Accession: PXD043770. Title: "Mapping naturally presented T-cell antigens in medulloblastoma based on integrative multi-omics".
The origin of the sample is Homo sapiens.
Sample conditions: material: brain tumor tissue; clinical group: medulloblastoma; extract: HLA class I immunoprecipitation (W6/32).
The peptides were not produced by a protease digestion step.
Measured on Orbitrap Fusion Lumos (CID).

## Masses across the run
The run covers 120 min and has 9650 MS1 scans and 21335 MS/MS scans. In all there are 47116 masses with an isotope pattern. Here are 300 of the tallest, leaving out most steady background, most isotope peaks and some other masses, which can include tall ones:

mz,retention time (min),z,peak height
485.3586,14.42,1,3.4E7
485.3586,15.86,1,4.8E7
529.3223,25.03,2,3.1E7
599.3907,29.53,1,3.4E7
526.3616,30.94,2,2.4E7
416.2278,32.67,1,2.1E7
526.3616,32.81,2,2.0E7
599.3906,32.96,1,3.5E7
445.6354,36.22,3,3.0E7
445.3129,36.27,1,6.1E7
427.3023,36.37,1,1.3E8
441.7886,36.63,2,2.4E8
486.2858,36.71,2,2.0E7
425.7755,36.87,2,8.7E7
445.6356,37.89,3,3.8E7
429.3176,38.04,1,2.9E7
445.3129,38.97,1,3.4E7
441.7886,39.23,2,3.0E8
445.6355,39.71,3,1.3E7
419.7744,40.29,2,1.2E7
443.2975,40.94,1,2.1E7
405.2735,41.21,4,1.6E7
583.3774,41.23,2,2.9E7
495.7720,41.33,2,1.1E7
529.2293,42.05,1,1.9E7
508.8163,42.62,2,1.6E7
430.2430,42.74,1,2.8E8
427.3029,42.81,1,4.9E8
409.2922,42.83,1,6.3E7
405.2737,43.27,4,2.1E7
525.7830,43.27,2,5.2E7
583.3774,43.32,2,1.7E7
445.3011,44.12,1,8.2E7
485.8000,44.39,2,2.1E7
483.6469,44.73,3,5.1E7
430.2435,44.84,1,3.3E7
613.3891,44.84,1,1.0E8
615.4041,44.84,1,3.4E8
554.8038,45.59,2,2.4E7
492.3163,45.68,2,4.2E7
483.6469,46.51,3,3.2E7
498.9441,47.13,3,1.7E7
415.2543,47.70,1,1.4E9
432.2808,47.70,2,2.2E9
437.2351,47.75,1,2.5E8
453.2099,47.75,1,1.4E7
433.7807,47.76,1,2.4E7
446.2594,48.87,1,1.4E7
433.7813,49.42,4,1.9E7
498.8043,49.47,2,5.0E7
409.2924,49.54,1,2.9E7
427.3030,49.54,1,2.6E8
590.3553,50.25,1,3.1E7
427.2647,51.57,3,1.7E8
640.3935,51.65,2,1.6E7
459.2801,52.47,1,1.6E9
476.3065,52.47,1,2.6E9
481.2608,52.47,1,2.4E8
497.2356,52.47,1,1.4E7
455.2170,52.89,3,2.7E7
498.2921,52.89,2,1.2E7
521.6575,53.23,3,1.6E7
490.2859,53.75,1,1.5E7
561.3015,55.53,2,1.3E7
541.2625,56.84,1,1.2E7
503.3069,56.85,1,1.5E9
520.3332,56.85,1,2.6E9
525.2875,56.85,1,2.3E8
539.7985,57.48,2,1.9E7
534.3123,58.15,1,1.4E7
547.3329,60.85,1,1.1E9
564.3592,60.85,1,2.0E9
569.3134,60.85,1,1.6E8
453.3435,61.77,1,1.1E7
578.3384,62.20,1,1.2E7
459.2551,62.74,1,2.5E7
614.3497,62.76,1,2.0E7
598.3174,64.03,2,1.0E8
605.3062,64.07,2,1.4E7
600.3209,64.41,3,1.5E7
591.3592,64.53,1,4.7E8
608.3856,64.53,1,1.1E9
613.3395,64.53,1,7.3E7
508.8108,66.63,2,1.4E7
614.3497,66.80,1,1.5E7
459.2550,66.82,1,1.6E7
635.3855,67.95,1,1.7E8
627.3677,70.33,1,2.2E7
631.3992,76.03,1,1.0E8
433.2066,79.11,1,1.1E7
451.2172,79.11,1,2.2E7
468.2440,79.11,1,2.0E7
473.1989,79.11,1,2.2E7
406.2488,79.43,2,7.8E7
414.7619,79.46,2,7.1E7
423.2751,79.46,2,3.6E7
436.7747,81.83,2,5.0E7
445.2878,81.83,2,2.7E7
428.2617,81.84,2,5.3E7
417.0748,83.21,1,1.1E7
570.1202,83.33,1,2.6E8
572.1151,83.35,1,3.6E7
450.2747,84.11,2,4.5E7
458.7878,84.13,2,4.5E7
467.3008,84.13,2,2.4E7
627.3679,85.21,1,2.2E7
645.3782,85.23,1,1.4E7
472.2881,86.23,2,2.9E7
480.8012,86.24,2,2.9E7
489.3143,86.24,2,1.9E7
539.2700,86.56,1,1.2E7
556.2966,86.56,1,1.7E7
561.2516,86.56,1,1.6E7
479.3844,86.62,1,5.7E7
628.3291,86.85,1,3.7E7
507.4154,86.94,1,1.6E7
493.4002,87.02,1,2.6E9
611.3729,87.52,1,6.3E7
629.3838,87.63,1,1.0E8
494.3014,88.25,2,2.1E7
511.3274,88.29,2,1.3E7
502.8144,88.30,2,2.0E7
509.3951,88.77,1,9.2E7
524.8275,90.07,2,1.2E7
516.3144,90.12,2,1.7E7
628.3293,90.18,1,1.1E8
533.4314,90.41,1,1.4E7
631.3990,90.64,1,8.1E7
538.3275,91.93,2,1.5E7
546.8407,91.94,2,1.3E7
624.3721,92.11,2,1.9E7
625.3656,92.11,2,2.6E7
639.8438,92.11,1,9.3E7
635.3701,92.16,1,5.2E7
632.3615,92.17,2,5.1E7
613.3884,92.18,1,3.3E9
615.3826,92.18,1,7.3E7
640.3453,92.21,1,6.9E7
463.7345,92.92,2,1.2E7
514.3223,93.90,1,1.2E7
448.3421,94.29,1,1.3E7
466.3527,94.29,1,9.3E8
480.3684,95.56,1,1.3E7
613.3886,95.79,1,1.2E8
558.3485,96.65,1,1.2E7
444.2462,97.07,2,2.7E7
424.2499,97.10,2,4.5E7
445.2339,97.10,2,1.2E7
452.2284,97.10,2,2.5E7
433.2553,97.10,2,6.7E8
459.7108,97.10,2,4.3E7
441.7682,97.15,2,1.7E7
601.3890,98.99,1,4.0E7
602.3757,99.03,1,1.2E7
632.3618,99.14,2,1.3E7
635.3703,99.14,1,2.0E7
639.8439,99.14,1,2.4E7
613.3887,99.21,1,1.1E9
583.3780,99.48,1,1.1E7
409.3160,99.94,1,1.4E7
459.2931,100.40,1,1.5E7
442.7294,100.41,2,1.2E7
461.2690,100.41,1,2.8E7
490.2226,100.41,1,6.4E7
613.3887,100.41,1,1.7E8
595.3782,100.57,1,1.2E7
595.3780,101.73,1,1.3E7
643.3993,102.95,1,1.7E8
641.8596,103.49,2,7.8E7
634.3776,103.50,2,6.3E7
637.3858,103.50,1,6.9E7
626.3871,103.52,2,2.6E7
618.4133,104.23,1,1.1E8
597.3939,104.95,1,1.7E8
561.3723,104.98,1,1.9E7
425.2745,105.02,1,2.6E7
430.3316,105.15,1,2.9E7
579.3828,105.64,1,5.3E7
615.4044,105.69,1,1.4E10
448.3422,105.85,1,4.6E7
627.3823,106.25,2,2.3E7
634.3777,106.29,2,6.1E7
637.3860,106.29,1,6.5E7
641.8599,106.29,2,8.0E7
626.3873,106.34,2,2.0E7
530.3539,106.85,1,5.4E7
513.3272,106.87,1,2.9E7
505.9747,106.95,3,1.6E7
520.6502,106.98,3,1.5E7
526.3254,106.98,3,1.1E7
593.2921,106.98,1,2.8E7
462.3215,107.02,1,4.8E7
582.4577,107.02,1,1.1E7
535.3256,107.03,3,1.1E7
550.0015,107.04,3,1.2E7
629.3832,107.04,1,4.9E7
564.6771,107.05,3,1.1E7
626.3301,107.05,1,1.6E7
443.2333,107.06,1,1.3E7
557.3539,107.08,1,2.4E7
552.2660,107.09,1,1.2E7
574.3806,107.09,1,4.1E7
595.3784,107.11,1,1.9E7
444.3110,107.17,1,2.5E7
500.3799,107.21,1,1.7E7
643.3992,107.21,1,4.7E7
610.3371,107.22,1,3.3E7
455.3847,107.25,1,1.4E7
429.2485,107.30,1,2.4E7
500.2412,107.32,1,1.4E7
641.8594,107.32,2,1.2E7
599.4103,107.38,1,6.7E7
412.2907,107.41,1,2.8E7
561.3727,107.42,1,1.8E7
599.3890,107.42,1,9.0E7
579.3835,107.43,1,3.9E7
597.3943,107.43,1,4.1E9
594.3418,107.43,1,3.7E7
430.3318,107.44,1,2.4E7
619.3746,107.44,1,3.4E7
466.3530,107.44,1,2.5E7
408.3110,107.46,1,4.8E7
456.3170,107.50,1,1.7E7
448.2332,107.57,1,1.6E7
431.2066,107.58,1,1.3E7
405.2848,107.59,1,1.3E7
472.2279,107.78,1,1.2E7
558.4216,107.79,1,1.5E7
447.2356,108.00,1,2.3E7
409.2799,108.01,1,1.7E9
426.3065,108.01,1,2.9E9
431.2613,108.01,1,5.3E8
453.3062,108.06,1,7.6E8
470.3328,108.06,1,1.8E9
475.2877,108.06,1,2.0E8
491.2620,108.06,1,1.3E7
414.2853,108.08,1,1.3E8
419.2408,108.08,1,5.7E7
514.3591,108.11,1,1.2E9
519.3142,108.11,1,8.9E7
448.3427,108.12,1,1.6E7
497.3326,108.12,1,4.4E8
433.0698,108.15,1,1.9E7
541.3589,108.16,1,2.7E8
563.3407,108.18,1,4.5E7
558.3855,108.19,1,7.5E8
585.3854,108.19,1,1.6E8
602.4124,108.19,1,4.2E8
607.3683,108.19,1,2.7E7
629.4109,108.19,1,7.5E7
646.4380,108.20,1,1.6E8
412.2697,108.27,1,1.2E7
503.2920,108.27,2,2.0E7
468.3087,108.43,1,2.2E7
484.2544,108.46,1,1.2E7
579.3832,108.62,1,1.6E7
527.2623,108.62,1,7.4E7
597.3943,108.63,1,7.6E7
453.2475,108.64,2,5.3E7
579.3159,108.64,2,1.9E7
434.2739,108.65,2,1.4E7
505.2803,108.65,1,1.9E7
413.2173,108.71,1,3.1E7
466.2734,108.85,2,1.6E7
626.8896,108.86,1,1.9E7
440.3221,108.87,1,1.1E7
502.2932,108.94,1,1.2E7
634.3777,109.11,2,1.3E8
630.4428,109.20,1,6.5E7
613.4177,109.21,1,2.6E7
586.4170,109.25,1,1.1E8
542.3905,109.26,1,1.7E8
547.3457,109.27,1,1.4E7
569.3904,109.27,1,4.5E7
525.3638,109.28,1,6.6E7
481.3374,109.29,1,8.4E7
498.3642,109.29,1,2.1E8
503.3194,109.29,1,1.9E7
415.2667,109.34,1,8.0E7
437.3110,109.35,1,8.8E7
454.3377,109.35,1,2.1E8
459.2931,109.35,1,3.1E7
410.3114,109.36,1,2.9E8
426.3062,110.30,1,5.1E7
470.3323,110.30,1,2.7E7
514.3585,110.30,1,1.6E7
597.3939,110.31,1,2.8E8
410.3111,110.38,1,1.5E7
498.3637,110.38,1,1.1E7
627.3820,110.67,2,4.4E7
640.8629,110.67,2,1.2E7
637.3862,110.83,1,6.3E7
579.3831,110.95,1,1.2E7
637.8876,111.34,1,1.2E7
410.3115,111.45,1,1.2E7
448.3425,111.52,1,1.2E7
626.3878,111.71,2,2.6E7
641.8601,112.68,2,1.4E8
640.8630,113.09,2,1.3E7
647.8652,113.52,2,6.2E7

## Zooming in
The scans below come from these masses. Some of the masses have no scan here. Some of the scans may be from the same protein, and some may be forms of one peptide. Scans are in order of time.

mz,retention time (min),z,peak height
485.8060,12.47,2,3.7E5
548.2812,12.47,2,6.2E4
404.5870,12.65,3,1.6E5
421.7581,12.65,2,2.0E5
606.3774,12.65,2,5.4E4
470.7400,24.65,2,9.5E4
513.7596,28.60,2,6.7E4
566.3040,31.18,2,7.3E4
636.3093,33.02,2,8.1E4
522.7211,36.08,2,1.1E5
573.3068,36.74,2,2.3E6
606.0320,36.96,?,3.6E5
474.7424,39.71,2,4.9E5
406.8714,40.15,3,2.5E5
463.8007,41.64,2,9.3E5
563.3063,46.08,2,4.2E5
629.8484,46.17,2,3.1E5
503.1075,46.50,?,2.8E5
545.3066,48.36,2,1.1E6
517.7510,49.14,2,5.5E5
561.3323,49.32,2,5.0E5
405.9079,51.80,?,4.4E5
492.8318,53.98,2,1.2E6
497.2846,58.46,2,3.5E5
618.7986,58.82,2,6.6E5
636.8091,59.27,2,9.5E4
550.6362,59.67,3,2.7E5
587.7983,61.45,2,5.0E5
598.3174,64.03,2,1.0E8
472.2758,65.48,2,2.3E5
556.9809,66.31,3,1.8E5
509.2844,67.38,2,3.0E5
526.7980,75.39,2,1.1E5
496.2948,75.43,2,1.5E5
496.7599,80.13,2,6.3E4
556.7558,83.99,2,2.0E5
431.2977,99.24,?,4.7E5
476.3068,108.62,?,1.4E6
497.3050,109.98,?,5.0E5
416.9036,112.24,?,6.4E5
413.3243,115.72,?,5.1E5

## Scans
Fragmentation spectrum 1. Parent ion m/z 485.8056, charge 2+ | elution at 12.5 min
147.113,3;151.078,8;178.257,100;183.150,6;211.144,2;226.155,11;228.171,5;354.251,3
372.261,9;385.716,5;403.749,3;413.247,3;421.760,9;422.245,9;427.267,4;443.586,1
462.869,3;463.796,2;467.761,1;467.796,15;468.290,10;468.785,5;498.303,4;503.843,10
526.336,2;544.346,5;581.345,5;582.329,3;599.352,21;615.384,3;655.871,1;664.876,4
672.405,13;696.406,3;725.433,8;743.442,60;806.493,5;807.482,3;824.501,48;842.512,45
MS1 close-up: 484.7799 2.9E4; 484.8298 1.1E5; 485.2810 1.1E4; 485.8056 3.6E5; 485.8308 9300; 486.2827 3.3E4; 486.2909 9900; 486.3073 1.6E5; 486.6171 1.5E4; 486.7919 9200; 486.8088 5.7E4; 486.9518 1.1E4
Peak labels:
mz,ion
147.11,y1
211.14,b2-NH3
226.16,internal PK
228.17,b2
354.25,y3-H2O
372.26,y3
403.75,b9-H2O^2
413.25,y9-NH3^2
421.76,y9^2
427.27,b5
498.30,b6
526.34,y5-H2O
544.35,y5
581.35,b7-H2O
582.33,b7-NH3
599.35,b7
615.38,y6
672.41,y7
696.41,b8
725.43,y8-H2O
743.44,y8
806.49,b9-H2O
824.50,b9
842.51,y9
Rank 1: KVAGAATPKK
Estimated confidence: very strong

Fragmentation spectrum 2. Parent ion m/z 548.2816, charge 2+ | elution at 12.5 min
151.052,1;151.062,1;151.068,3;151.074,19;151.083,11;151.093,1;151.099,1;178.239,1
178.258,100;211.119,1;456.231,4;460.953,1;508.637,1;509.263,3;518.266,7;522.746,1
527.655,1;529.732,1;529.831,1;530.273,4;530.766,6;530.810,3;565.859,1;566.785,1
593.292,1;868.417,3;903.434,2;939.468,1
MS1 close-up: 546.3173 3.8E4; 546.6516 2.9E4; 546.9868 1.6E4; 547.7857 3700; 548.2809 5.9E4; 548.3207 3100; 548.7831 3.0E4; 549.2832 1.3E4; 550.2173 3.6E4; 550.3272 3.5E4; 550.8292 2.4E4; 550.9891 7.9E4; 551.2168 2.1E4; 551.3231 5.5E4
Peak labels:
mz,ion
211.12,b2-NH3
456.23,y4
593.29,y5
868.42,y7
903.43,b8-H2O
Rank 1: ARFQHGHSR
Estimated confidence: strong

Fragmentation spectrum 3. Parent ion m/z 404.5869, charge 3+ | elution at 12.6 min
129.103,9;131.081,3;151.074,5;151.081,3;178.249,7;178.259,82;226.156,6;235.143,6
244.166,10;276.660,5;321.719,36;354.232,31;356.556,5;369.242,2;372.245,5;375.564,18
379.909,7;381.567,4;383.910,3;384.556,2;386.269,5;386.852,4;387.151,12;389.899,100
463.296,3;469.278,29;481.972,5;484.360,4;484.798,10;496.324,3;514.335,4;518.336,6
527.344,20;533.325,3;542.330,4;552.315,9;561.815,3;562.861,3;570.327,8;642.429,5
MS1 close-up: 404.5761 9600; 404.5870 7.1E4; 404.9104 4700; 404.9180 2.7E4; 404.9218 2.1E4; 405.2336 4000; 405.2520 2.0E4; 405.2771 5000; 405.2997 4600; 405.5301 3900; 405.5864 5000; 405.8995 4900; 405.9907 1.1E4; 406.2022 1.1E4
Peak labels:
mz,ion
129.10,y1-H2O
131.08,a2
226.16,y2-H2O
235.14,y4^2
244.17,y2
276.66,y5-H2O^2
321.72,b6^2
372.25,b7^2
463.30,y8^2
469.28,y4
484.36,internal KKVK
484.80,b9^2
496.32,b5-H2O
514.34,b5
518.34,y9-H2O^2
527.34,y9^2
533.33,b10^2
552.32,y5-H2O
562.86,y10^2
570.33,y5
642.43,b6
Rank 1: SAKKVKTPQPK
Estimated confidence: very strong

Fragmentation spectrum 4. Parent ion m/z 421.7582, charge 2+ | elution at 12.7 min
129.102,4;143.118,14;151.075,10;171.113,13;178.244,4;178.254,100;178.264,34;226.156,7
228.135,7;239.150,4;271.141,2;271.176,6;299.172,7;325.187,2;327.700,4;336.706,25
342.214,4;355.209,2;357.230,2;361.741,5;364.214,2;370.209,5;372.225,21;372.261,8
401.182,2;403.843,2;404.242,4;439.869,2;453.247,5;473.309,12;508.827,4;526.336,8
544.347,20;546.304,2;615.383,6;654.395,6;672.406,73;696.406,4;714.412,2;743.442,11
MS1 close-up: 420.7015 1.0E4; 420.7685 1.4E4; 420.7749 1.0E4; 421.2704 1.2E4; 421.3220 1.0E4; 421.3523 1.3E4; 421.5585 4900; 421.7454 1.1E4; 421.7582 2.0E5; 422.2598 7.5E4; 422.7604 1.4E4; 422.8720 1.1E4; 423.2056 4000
Relative to scan 1, the neutral mass is about 128.09 Da lighter. The peaks in common include scan 1's y3, y5, y6, y7 and y8. Moved by the same mass: that scan's b5 to 299.17 (b4 here), b6 to 370.21 (b5 here), b9 to 696.41 (b8 here).
Peak labels:
mz,ion
129.10,y1-H2O
143.12,a2
171.11,b2
226.16,internal PK
228.14,b3
271.14,internal AGAA
271.18,a4
299.17,b4
327.70,y7-H2O^2
336.71,y7^2
342.21,a5
370.21,b5
372.23,y8^2
372.26,y3
453.25,b6-H2O
473.31,y4
526.34,y5-H2O
544.35,y5
615.38,y6
654.40,y7-H2O
672.41,y7
696.41,b8
743.44,y8
Rank 1: VAGAATPKK
Estimated confidence: very strong

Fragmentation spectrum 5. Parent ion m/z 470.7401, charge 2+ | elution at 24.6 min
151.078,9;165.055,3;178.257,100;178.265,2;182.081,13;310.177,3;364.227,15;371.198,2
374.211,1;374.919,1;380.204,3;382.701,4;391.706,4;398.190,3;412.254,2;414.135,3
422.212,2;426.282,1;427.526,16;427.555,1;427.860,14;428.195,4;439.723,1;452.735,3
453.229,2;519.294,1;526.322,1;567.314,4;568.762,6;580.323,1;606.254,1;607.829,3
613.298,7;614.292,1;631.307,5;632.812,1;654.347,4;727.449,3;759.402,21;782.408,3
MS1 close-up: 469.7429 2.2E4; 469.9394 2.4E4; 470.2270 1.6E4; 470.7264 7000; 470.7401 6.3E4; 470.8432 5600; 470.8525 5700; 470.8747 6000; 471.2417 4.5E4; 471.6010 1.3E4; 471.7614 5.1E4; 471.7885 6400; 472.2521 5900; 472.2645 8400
Peak labels:
mz,ion
182.08,y1
310.18,y2
371.20,b8-H2O^2
380.20,b8^2
382.70,y7-H2O^2
391.71,y7^2
567.31,y5
613.30,b7-H2O
631.31,b7
654.35,y6
759.40,b8
782.41,y7
Rank 1: GTQSGSLKY
Estimated confidence: very strong

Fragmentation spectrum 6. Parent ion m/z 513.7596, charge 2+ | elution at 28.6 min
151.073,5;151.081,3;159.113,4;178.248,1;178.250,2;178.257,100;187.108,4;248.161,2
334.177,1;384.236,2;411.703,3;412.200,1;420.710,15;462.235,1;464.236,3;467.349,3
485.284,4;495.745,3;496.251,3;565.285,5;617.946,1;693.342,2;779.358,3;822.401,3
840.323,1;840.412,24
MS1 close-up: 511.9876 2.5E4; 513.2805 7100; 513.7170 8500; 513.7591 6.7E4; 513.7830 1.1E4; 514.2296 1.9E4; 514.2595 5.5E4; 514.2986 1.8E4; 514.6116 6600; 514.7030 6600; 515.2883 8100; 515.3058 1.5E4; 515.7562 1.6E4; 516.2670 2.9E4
Peak labels:
mz,ion
159.11,a2
187.11,b2
248.16,y2
334.18,b3
411.70,y7-H2O^2
412.20,y7-NH3^2
420.71,y7^2
462.24,b4
464.24,y4
565.29,y5
693.34,y6
779.36,b7
822.40,y7-H2O
840.41,y7
Rank 1: SVFQTTDTK
Estimated confidence: very strong

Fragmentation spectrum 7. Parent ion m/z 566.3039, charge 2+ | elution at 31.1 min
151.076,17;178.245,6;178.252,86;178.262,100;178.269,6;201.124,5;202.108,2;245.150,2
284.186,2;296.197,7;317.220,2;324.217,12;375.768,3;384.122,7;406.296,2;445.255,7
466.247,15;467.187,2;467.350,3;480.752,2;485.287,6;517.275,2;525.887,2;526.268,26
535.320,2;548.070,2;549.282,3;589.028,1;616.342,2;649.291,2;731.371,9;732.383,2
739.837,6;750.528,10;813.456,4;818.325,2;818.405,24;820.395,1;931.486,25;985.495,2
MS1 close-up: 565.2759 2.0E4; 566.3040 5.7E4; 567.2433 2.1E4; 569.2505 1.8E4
Peak labels:
mz,ion
201.12,b2
296.20,b3-H2O
317.22,y3
466.25,y9^2
616.34,y6
731.37,y7
818.41,y8
931.49,y9
985.50,b10
Rank 1: VTISDNANAVK
Estimated confidence: very strong

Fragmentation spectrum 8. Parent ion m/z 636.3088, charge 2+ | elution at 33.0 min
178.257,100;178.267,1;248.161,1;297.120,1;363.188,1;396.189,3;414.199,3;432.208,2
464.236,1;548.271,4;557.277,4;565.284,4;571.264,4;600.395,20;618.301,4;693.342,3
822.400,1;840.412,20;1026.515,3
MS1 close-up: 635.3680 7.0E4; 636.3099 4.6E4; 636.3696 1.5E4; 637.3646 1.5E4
Against scan 6, the neutral mass is about 245.10 Da heavier. Recurring here: scan 6's y2, y4, y5, y6 and y7. Moved by the same mass: that scan's b2 to 432.21 (b5 here).
Peak labels:
mz,ion
248.16,y2
363.19,y3
414.20,b5-H2O
432.21,b5
464.24,y4
548.27,y10-H2O^2
557.28,y10^2
565.28,y5
693.34,y6
822.40,y7-H2O
840.41,y7
1026.52,y9
Rank 1: SASSVFQTTDTK
Estimated confidence: very strong

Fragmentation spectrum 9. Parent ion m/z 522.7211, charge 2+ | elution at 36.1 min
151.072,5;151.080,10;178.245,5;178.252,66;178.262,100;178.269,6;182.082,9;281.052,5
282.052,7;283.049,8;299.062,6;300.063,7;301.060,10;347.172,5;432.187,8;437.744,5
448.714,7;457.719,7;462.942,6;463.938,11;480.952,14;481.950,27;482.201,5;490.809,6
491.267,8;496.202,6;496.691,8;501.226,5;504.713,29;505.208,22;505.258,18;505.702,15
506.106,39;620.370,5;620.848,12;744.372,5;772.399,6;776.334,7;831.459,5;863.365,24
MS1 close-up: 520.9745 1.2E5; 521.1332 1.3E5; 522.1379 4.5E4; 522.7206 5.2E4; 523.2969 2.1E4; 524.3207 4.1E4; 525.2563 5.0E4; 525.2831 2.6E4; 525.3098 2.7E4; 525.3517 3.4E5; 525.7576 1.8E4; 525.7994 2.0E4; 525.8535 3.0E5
Peak labels:
mz,ion
182.08,y1
347.17,b3
776.33,b8
863.37,b9
Rank 1: QAFGSGNNSY
Estimated confidence: strong

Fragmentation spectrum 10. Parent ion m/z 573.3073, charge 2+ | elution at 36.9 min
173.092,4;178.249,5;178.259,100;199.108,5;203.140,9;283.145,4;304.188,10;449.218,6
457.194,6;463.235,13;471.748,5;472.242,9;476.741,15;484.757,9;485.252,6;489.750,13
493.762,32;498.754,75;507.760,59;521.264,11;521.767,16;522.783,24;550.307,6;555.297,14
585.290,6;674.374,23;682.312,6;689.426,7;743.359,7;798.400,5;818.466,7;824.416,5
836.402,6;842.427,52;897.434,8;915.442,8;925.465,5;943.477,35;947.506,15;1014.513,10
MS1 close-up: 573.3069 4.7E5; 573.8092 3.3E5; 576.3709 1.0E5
Peak labels:
mz,ion
173.09,internal TA
199.11,b2
203.14,y2
304.19,y3
457.19,b4
463.24,b9-H2O^2
472.24,b9^2
498.75,b10-H2O^2
507.76,b10^2
522.78,y10^2
585.29,b5
689.43,y7
743.36,b7
818.47,y8
824.42,b8-H2O
842.43,b8
925.47,b9-H2O
943.48,b9
947.51,y9
1014.51,b10
Rank 1: TPEEKSAVTAL
Estimated confidence: very strong

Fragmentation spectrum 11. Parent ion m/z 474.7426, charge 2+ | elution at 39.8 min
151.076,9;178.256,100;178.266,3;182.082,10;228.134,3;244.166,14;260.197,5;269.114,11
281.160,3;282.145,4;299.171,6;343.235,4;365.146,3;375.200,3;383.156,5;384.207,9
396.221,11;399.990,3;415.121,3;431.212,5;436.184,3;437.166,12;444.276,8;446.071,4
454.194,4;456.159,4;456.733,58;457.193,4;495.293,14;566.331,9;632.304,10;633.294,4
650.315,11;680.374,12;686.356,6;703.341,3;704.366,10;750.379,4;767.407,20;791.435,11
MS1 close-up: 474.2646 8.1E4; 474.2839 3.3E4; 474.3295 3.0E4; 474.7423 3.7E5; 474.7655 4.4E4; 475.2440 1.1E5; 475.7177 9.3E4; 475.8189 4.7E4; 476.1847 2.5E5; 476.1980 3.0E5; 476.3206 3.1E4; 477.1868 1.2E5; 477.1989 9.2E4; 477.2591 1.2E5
Peak labels:
mz,ion
182.08,y1
228.13,b2
269.11,y2
281.16,b3-H2O
282.15,b3-NH3
299.17,b3
365.15,y3-H2O
383.16,y3
396.22,b4
436.18,y4-H2O
437.17,y4-NH3
454.19,y4
495.29,b5
566.33,b6
632.30,y6-H2O
633.29,y6-NH3
650.32,y6
680.37,b7
703.34,y7-H2O
750.38,b8-NH3
767.41,b8
Rank 1: QVAPVANSY
Estimated confidence: very strong

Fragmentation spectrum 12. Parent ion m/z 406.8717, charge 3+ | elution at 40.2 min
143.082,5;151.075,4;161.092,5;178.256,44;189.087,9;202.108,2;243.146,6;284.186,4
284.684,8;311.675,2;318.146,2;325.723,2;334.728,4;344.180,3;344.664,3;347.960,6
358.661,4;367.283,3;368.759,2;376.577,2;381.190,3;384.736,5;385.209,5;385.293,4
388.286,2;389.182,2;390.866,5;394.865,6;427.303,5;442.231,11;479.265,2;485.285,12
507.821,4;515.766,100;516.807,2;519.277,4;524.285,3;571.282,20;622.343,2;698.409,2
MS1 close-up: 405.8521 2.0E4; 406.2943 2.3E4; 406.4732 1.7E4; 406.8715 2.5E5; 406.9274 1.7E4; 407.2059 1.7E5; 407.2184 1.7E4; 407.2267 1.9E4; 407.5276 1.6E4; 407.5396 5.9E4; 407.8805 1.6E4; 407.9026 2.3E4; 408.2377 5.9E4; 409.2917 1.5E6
Peak labels:
mz,ion
161.09,a2
189.09,b2
243.15,y4^2
311.68,y5^2
318.15,b3-H2O
344.18,y8^3
358.66,b6-H2O^2
385.21,y6^2
442.23,y7^2
485.29,y4
515.77,y8^2
622.34,y5
Rank 1: STFNFHPNVR
Estimated confidence: very strong

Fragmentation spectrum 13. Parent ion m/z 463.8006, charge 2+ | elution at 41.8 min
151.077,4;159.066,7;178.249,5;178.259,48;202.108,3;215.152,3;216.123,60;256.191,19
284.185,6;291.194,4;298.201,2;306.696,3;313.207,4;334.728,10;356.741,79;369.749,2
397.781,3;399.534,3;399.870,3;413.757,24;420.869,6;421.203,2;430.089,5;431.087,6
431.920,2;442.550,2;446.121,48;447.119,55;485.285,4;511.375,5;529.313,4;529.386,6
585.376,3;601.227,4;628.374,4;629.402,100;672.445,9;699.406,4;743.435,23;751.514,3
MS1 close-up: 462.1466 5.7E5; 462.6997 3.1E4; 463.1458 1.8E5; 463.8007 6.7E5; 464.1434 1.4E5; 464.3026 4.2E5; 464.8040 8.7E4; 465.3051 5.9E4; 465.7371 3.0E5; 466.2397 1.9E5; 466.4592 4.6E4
Peak labels: nothing assigned
Rank 1: unassigned

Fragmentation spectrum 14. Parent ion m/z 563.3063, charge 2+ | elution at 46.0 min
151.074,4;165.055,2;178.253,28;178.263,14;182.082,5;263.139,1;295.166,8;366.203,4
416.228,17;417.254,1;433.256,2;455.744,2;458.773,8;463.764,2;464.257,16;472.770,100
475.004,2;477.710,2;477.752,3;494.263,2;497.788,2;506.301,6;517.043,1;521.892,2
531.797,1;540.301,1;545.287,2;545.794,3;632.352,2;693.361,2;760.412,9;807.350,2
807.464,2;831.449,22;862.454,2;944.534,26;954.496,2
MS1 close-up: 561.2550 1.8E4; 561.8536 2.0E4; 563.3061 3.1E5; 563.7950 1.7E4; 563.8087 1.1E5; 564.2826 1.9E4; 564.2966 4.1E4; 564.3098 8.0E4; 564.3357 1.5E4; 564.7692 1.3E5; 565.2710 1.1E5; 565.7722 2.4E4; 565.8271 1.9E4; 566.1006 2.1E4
Peak labels:
mz,ion
182.08,y1
295.17,y2
366.20,y3
416.23,b7^2
433.26,b3
463.76,b8-H2O^2
464.26,b8-NH3^2
472.77,b8^2
494.26,y4
632.35,b5
693.36,y6
760.41,b6
831.45,b7
944.53,b8
Rank 1: RLYQAQALY
Estimated confidence: very strong

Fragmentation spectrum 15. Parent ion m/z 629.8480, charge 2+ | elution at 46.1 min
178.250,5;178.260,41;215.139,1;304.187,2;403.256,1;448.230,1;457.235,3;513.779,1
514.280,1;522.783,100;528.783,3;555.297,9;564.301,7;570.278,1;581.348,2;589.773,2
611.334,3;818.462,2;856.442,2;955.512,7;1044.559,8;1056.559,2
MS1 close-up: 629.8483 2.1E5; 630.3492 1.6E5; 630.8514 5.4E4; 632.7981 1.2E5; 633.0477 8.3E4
Relative to scan 10, this peptide measures about 113.08 Da heavier. The peaks in common include that scan's y3, y8 and y10^2. Shifted by that mass, divided by the ion's charge: that scan's b4 to 570.28 (b5 here), b7 to 856.44 (b8 here), b8 to 955.51 (b9 here), b9 to 1056.56 (b10 here), b9^2 to 528.78 (b10^2 here).
Peak labels:
mz,ion
215.14,b2
304.19,y3
403.26,y4
513.78,y10-H2O^2
514.28,y10-H2O^2 M+1
522.78,y10^2
528.78,b10^2
555.30,b11-H2O^2
564.30,b11^2
570.28,b5
818.46,y8
856.44,b8
955.51,b9
1044.56,y10
1056.56,b10
Rank 1: LTPEEKSAVTAL
Estimated confidence: very strong

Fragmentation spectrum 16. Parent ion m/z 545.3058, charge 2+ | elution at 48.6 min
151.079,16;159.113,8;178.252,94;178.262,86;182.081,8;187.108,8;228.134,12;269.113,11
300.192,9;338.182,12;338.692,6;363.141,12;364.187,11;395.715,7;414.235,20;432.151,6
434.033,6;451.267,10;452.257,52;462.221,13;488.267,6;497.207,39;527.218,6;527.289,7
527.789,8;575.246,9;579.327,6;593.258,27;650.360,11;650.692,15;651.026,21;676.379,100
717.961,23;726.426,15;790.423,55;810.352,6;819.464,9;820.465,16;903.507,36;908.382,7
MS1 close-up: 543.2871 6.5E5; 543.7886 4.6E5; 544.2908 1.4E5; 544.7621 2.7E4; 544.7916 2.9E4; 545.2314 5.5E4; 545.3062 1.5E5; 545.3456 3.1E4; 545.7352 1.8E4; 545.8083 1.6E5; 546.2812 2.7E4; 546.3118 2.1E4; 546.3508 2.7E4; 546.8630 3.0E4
Peak labels:
mz,ion
159.11,a2
187.11,b2
300.19,b3
338.18,y2
338.69,y6^2
395.72,y7^2
414.24,b4
451.27,y3
452.26,y8^2
579.33,y5
676.38,y6
790.42,y7
903.51,y8
Rank 1: SVINPGAIYR
Estimated confidence: very strong

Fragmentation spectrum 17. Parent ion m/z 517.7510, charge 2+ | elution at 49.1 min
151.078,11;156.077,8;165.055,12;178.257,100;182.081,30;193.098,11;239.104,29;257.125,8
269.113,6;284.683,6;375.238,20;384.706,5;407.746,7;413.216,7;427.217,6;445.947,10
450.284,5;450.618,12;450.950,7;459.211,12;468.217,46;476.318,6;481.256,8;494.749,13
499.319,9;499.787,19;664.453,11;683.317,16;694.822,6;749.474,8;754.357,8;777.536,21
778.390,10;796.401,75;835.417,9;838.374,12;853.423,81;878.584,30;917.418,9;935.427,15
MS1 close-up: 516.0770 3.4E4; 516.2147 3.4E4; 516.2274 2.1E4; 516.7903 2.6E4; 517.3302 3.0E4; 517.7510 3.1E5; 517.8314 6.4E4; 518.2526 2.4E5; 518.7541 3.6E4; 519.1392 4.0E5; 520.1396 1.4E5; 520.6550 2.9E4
Peak labels:
mz,ion
182.08,y1
239.10,y2
427.22,b8^2
459.21,y8-H2O^2
468.22,y8^2
481.26,b4
683.32,b6
778.39,b7-H2O
796.40,b7
835.42,b8-H2O
838.37,y7
853.42,b8
917.42,y8-H2O
935.43,y8
Rank 1: VPFHSDLGY
Estimated confidence: very strong

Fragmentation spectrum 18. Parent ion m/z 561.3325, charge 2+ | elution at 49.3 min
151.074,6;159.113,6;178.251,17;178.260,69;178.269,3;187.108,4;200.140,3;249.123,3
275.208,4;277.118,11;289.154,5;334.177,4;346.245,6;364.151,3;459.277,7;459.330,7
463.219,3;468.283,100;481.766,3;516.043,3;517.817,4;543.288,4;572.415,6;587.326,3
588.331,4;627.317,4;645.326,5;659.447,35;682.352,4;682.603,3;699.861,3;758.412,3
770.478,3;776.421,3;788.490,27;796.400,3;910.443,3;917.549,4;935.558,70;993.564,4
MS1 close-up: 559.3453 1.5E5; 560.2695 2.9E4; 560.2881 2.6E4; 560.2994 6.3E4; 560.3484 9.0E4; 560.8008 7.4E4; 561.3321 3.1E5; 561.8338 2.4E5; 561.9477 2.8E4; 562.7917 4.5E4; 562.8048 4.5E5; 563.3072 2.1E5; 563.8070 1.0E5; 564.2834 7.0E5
Peak labels:
mz,ion
159.11,a2
187.11,b2
200.14,internal AK
249.12,internal FE-CO
275.21,y2
277.12,internal FE
334.18,b3
346.25,y3
364.15,internal FES
459.28,y8-H2O^2
459.33,y4
463.22,b4
468.28,y8^2
517.82,y9^2
572.42,y5
645.33,b6-H2O
659.45,y6
758.41,b7-H2O
770.48,y7-H2O
776.42,b7
788.49,y7
917.55,y8-H2O
935.56,y8
Rank 1: SVFESLIAKK
Estimated confidence: very strong

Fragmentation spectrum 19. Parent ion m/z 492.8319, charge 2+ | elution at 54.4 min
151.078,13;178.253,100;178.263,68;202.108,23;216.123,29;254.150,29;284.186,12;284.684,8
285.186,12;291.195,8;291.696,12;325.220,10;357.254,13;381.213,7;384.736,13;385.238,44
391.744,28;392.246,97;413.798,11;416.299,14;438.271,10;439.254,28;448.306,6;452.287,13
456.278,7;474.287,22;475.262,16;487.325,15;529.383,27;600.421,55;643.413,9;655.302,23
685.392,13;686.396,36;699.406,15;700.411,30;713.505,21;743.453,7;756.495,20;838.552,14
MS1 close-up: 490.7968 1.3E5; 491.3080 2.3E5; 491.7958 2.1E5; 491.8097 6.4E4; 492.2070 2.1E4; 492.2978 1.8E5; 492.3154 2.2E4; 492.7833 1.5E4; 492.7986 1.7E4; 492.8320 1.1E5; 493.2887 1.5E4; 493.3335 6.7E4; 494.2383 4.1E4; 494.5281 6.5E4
Peak labels:
mz,ion
254.15,b3-H2O
357.25,y6^2
413.80,y7^2
416.30,y3
438.27,b5-H2O
456.28,b5
529.38,y4
600.42,y5
713.51,y6
838.55,b8
Rank 1: GTLLALLRK
Estimated confidence: very strong

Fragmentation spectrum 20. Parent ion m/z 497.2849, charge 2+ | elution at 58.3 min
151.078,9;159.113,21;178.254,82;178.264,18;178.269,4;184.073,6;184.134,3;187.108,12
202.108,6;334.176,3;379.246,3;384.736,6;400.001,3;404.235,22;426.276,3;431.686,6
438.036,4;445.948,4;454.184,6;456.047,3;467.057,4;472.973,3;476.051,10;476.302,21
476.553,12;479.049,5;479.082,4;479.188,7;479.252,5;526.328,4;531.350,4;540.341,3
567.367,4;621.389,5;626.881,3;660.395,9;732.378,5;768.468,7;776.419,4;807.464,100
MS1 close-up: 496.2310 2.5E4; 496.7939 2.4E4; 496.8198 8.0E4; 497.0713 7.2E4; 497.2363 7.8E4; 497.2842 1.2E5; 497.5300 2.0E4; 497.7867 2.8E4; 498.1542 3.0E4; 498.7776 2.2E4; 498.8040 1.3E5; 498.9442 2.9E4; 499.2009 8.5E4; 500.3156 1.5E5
Compared with scan 18, the neutral mass is about 128.10 Da lighter. Recurring here: scan 18's b2, b3 and b7. Shifted by that mass, divided by the ion's charge: that scan's y6 to 531.35 (y5 here), y7 to 660.40 (y6 here), y8 to 807.46 (y7 here), y8^2 to 404.24 (y7^2 here).
Peak labels:
mz,ion
159.11,a2
187.11,b2
334.18,b3
404.24,y7^2
531.35,y5
660.40,y6
776.42,b7
807.46,y7
Rank 1: SVFESLIAK
Estimated confidence: very strong

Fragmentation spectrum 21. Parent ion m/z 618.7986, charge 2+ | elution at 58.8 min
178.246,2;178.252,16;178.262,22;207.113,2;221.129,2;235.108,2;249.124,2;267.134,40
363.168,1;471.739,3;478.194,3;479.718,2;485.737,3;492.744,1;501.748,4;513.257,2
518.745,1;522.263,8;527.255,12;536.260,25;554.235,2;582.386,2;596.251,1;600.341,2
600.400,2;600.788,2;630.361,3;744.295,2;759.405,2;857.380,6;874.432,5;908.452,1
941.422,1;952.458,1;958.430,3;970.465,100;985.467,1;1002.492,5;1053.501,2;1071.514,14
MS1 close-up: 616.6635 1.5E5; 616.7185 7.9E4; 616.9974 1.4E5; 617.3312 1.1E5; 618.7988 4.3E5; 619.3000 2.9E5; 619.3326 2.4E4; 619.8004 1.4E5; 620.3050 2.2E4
Peak labels:
mz,ion
207.11,a2
235.11,b2
249.12,y2-H2O
267.13,y2
363.17,b3
478.19,b4
485.74,b8^2
492.74,y8-H2O^2
501.75,y8^2
527.26,b9-H2O^2
536.26,b9^2
630.36,y5
744.30,b6
759.41,y6
857.38,b7
874.43,y7
952.46,b8-H2O
970.47,b8
985.47,y8-NH3
1002.49,y8
1053.50,b9-H2O
1071.51,b9
Rank 1: YAQDEHLITF
Estimated confidence: very strong

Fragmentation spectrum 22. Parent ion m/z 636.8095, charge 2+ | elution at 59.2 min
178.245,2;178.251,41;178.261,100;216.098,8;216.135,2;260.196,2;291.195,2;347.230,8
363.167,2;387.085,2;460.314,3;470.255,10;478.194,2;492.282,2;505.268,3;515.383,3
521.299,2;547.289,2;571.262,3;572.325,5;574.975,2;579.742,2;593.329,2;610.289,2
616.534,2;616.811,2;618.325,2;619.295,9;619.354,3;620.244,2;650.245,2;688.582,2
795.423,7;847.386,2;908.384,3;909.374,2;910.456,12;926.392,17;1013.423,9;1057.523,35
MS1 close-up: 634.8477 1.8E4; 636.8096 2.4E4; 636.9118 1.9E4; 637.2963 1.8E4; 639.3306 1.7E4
Peak labels:
mz,ion
216.10,b2
260.20,y2
347.23,y3
363.17,b3
460.31,y4
478.19,b4
492.28,internal YISK
571.26,b10^2
650.25,b6
795.42,y7
908.38,b8-H2O
910.46,y8
926.39,b8
1013.42,b9
1057.52,y9
Rank 1: SQFDGDYISKL
Estimated confidence: very strong

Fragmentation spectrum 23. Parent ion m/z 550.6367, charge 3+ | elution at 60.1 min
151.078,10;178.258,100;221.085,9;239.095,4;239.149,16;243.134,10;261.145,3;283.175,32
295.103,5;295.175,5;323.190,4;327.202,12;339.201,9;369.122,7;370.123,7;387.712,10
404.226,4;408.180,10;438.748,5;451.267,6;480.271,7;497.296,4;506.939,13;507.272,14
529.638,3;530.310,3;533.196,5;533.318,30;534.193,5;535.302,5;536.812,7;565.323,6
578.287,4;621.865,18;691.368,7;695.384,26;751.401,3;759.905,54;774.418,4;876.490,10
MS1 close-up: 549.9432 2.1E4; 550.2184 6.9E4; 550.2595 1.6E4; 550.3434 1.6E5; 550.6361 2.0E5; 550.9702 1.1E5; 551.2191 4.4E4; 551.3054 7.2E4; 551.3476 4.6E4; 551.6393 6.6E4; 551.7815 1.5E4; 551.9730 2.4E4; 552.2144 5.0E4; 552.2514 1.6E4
Peak labels:
mz,ion
243.13,y2-H2O
261.15,y2
323.19,b6^2
387.71,b7^2
408.18,y3
438.75,y8^2
451.27,b4
480.27,b9^2
530.31,b5-H2O
536.81,b10^2
565.32,b11^2
578.29,y5
621.87,b12^2
691.37,y6
695.38,b13^2
759.91,b14^2
774.42,b7
876.49,y8
Rank 1: IHSLPPEGKLGIM[Oxidation]EL
Estimated confidence: very strong

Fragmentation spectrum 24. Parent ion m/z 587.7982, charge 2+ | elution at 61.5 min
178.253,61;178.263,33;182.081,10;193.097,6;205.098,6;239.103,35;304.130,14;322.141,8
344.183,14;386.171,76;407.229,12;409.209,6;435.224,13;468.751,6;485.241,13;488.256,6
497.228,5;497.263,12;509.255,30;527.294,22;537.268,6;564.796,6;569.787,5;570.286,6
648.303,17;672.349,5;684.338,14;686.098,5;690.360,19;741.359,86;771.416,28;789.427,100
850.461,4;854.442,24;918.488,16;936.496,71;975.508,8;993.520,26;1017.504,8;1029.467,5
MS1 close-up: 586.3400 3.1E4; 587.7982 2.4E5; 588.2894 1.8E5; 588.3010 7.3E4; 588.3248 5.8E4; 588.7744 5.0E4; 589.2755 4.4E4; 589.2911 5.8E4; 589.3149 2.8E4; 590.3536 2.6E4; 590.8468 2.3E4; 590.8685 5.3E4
Peak labels:
mz,ion
182.08,y1
205.10,internal FG
239.10,y2
386.17,y3
468.75,b7^2
485.24,y4
488.26,b8-H2O^2
497.26,b8^2
527.29,b4
648.30,y5
672.35,b5-H2O
690.36,b5
771.42,b6-H2O
789.43,b6
918.49,b7-H2O
936.50,b7
975.51,b8-H2O
993.52,b8
Rank 1: ERLQYVFGY
Estimated confidence: very strong

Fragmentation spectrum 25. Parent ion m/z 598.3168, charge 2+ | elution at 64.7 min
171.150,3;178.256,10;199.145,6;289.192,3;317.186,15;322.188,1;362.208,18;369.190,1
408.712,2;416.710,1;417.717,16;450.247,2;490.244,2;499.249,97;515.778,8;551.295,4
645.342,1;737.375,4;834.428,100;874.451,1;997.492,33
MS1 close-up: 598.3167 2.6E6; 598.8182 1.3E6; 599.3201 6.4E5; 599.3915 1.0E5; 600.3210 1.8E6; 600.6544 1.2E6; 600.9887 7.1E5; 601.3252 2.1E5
Peak labels:
mz,ion
171.15,a2
199.15,b2
322.19,y2
362.21,b3
369.19,y5^2
408.71,y6-H2O^2
417.72,y6^2
450.25,y3
490.24,y7-H2O^2
499.25,y7^2
515.78,b8^2
551.30,y4
645.34,b5
737.38,y5
834.43,y6
874.45,b7
997.49,y7
Rank 1: VVYPWTQRF
Estimated confidence: very strong

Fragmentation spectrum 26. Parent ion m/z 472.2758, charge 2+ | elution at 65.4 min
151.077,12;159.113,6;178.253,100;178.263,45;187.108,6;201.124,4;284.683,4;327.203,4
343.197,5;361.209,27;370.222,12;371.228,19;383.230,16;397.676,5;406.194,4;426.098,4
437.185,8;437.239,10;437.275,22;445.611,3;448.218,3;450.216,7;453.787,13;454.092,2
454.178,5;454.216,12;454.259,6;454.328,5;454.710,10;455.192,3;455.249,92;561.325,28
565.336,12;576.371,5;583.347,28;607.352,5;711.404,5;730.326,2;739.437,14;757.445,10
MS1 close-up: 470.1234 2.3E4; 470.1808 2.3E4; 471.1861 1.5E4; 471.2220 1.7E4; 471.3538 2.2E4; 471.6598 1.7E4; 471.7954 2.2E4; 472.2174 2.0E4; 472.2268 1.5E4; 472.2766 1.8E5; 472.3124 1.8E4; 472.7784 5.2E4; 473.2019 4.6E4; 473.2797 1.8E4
Peak labels:
mz,ion
159.11,a2
187.11,b2
343.20,y3-H2O
361.21,y3
383.23,b4
561.33,y5
565.34,b6-H2O
583.35,b6
711.40,b7
739.44,y7-H2O
757.45,y7
Rank 1: SVPVSLQTL
Estimated confidence: very strong

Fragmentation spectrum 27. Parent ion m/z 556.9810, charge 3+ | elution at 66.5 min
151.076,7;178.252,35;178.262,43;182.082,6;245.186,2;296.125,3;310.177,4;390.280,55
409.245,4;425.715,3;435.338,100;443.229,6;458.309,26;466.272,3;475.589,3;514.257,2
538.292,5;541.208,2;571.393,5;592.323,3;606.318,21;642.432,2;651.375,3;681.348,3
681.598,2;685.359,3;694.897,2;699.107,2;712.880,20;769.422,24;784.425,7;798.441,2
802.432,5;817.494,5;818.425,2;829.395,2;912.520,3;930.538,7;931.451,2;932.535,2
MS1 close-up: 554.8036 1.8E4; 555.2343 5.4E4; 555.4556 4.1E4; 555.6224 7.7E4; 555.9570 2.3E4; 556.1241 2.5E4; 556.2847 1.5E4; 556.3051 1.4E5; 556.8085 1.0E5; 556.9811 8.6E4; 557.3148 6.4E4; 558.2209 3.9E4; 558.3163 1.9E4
Peak labels:
mz,ion
245.19,y2
458.31,y4
514.26,b10^2
571.39,y5
606.32,b12^2
642.43,y6
685.36,b6
712.88,b14^2
769.42,b15^2
784.43,b7
Rank 1: KVNVDEVGGEALGRLL
Estimated confidence: strong
Probable co-eluting peptide: EAIFLEVKY (2+), giving y1 182.08, y2 310.18, y3 409.25, y4 538.29, y5 651.38, y6 798.44, b7 802.43, b8 930.54

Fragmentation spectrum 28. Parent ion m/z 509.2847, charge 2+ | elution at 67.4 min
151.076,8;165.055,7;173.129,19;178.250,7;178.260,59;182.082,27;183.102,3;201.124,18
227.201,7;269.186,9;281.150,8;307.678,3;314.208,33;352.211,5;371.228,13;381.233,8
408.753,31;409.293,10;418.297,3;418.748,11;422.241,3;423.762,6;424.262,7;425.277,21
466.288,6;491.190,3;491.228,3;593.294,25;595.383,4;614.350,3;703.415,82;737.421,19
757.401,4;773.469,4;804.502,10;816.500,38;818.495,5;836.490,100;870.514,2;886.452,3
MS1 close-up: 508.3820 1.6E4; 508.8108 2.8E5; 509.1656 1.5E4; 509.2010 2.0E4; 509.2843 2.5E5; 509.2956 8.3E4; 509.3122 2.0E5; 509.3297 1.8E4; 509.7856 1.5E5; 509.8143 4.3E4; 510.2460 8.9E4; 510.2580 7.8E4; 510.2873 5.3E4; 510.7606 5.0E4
Peak labels:
mz,ion
182.08,y1
281.15,y2
425.28,b4
593.29,y5
737.42,b7
836.49,b8
Rank 1: LPTLPSQVY
Estimated confidence: strong
Probable co-eluting peptide: SILPAIFQK (2+), giving b2 201.12, b3 314.21, y3 422.24, b6 595.38, y6 703.42, y7 816.50, b8 870.51

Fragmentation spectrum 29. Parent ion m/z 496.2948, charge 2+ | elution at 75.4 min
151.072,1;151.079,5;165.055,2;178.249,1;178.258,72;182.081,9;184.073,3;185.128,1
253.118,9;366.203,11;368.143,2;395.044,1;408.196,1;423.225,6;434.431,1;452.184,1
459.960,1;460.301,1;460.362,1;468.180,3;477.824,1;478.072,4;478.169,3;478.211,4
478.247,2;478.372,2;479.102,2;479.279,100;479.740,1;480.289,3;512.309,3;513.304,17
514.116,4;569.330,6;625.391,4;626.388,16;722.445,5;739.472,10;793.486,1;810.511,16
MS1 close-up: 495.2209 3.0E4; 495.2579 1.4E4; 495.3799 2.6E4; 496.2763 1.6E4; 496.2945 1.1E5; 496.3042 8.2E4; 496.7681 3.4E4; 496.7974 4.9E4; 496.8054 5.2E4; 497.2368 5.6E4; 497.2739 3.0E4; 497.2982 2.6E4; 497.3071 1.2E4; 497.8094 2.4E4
Peak labels:
mz,ion
182.08,y1
185.13,internal LA
253.12,y2
366.20,y3
513.30,b5
626.39,b6
722.45,b7-NH3
739.47,b7
793.49,b8-NH3
810.51,b8
Rank 1: VVSNILLAY
Estimated confidence: moderate
Could also be: LTAINLLAY (very weak)
The fragments do not clearly separate these candidates.

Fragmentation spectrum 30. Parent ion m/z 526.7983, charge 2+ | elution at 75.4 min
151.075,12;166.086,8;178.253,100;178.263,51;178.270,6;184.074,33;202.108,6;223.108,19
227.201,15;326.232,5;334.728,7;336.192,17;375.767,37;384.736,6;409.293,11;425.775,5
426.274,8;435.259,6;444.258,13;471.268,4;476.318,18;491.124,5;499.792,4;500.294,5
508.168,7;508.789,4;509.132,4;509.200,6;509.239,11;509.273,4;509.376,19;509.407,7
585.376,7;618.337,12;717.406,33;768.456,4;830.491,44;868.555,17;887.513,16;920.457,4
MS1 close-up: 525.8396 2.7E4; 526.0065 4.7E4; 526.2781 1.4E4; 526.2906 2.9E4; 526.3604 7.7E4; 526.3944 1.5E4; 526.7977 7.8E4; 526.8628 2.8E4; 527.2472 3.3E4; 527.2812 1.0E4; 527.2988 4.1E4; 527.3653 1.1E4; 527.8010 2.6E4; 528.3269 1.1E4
Peak labels:
mz,ion
166.09,y1
223.11,y2
336.19,y3
435.26,y4
444.26,b8^2
471.27,b4
618.34,b5
717.41,b6
830.49,b7
887.51,b8
Rank 1: SRNLFVLGF
Estimated confidence: very strong

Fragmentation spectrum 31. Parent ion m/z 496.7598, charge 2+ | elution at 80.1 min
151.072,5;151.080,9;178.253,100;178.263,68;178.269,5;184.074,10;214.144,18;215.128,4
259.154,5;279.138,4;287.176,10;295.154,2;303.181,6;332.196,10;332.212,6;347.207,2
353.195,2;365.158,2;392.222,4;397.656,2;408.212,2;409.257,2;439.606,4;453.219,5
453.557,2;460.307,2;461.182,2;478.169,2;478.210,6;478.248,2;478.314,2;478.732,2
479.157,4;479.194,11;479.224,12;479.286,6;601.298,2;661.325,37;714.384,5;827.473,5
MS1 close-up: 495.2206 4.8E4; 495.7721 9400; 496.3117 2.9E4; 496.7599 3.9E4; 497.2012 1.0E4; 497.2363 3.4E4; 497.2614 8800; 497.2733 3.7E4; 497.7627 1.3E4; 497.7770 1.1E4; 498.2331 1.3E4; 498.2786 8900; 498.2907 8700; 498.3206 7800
Peak labels:
mz,ion
279.14,y2
332.20,b3
392.22,y3
601.30,b6
661.33,y6
714.38,b7
827.47,b8
Rank 1: IAFPGDILM[Oxidation]
Estimated confidence: very strong

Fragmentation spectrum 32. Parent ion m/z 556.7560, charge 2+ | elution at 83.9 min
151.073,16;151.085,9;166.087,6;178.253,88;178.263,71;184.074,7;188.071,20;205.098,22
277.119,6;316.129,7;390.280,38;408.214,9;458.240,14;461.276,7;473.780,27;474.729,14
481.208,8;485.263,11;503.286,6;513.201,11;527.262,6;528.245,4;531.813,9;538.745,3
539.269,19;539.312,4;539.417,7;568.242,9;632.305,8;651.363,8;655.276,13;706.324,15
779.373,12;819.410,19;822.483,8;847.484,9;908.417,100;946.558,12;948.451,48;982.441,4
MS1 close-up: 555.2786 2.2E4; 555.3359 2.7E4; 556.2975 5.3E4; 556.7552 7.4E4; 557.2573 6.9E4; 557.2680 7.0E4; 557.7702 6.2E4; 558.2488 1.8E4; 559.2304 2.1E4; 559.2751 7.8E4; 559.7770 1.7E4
Peak labels:
mz,ion
205.10,y1
316.13,y2-H2O
458.24,b4
481.21,y3
527.26,b5-H2O
528.25,b5-NH3
568.24,y4
632.31,b6
655.28,y5
779.37,b7
908.42,b8
Rank 1: FPNVSSFEW
Estimated confidence: strong
Probable co-eluting peptide: QPM[Oxidation]SFVLEF (2+), giving y1 166.09, y3 408.21, b6 706.32, b7 819.41, b8 948.45

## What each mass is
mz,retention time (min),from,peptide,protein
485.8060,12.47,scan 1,KVAGAATPKK,H1-3
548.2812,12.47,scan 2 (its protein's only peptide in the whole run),ARFQHGHSR,LENG8 (rests on one peptide)
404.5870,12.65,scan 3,SAKKVKTPQPK,H1-3
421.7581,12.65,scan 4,VAGAATPKK,H1-3
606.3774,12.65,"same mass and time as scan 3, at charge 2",SAKKVKTPQPK,H1-3
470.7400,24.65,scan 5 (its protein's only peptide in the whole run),GTQSGSLKY,ZNF219 (rests on one peptide)
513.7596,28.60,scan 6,SVFQTTDTK,SCOC
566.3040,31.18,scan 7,VTISDNANAVK,EPB41
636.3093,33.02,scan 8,SASSVFQTTDTK,SCOC
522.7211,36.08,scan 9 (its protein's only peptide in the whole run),QAFGSGNNSY,TARDBP (rests on one peptide)
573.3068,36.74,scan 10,TPEEKSAVTAL,HBB (or a close relative)
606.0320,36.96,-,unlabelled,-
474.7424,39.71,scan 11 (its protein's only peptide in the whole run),QVAPVANSY,ETS2 (rests on one peptide)
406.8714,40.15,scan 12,STFNFHPNVR,SNRNP200
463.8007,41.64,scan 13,unlabelled,-
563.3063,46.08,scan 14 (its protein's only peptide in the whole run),RLYQAQALY,IFT70B (or a close relative) (rests on one peptide)
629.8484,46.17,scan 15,LTPEEKSAVTAL,HBB (or a close relative)
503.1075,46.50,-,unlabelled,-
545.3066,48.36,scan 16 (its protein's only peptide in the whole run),SVINPGAIYR,ITGA4 (rests on one peptide)
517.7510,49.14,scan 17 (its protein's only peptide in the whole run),VPFHSDLGY,ABHD12 (rests on one peptide)
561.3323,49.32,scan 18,SVFESLIAKK,PIKFYVE
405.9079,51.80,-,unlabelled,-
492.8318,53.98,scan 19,GTLLALLRK,SELP
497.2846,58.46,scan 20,SVFESLIAK,PIKFYVE
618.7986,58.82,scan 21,YAQDEHLITF,SNRNP200
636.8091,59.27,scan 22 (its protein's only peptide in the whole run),SQFDGDYISKL,SUCO (rests on one peptide)
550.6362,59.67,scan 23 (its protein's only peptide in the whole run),IHSLPPEGKLGIM[Oxidation]EL,COX8A (rests on one peptide)
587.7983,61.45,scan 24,ERLQYVFGY,NSMCE3
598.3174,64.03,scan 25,VVYPWTQRF,HBB (or a close relative)
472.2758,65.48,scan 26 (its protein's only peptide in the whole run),SVPVSLQTL,WRAP73 (rests on one peptide)
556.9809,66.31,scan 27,KVNVDEVGGEALGRLL,HBB (or a close relative)
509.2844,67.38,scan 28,LPTLPSQVY,CASS4
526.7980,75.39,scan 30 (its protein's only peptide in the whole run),SRNLFVLGF,SLC23A2 (or a close relative) (rests on one peptide)
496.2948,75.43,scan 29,VVSNILLAY (uncertain),-
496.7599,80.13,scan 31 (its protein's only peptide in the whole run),IAFPGDILM[Oxidation],SLC1A2 (rests on one peptide)
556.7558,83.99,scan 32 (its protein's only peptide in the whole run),FPNVSSFEW,PREPL (rests on one peptide)
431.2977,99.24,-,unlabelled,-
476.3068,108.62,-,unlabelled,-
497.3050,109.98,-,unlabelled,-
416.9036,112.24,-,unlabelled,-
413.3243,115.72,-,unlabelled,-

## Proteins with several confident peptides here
- Scans 1, 3 and 4: 3 peptides of Histone H1.3 (H1-3, P16402). These scans cover residues 141-150 and 174-184 of its 221 residues.
- Scans 6 and 8: 2 peptides of Short coiled-coil protein (SCOC, Q9UIL1). These scans cover residues 144-155 of its 159 residues.
- Scans 10, 15, 25 and 27: 4 peptides of Hemoglobin subunit beta (HBB, P68871). These scans cover residues 4-15 and 18-42 of its 147 residues. 1 of the peptides could also come from a close relative.
- Scans 12 and 21: 2 peptides of U5 small nuclear ribonucleoprotein 200 kDa helicase (SNRNP200, O75643). These scans cover residues 1245-1254 and 1510-1519 of its 2136 residues.
- Scans 18 and 20: 2 peptides of 1-phosphatidylinositol 3-phosphate 5-kinase (PIKFYVE, Q9Y2I7). These scans cover residues 1485-1494 of its 2098 residues.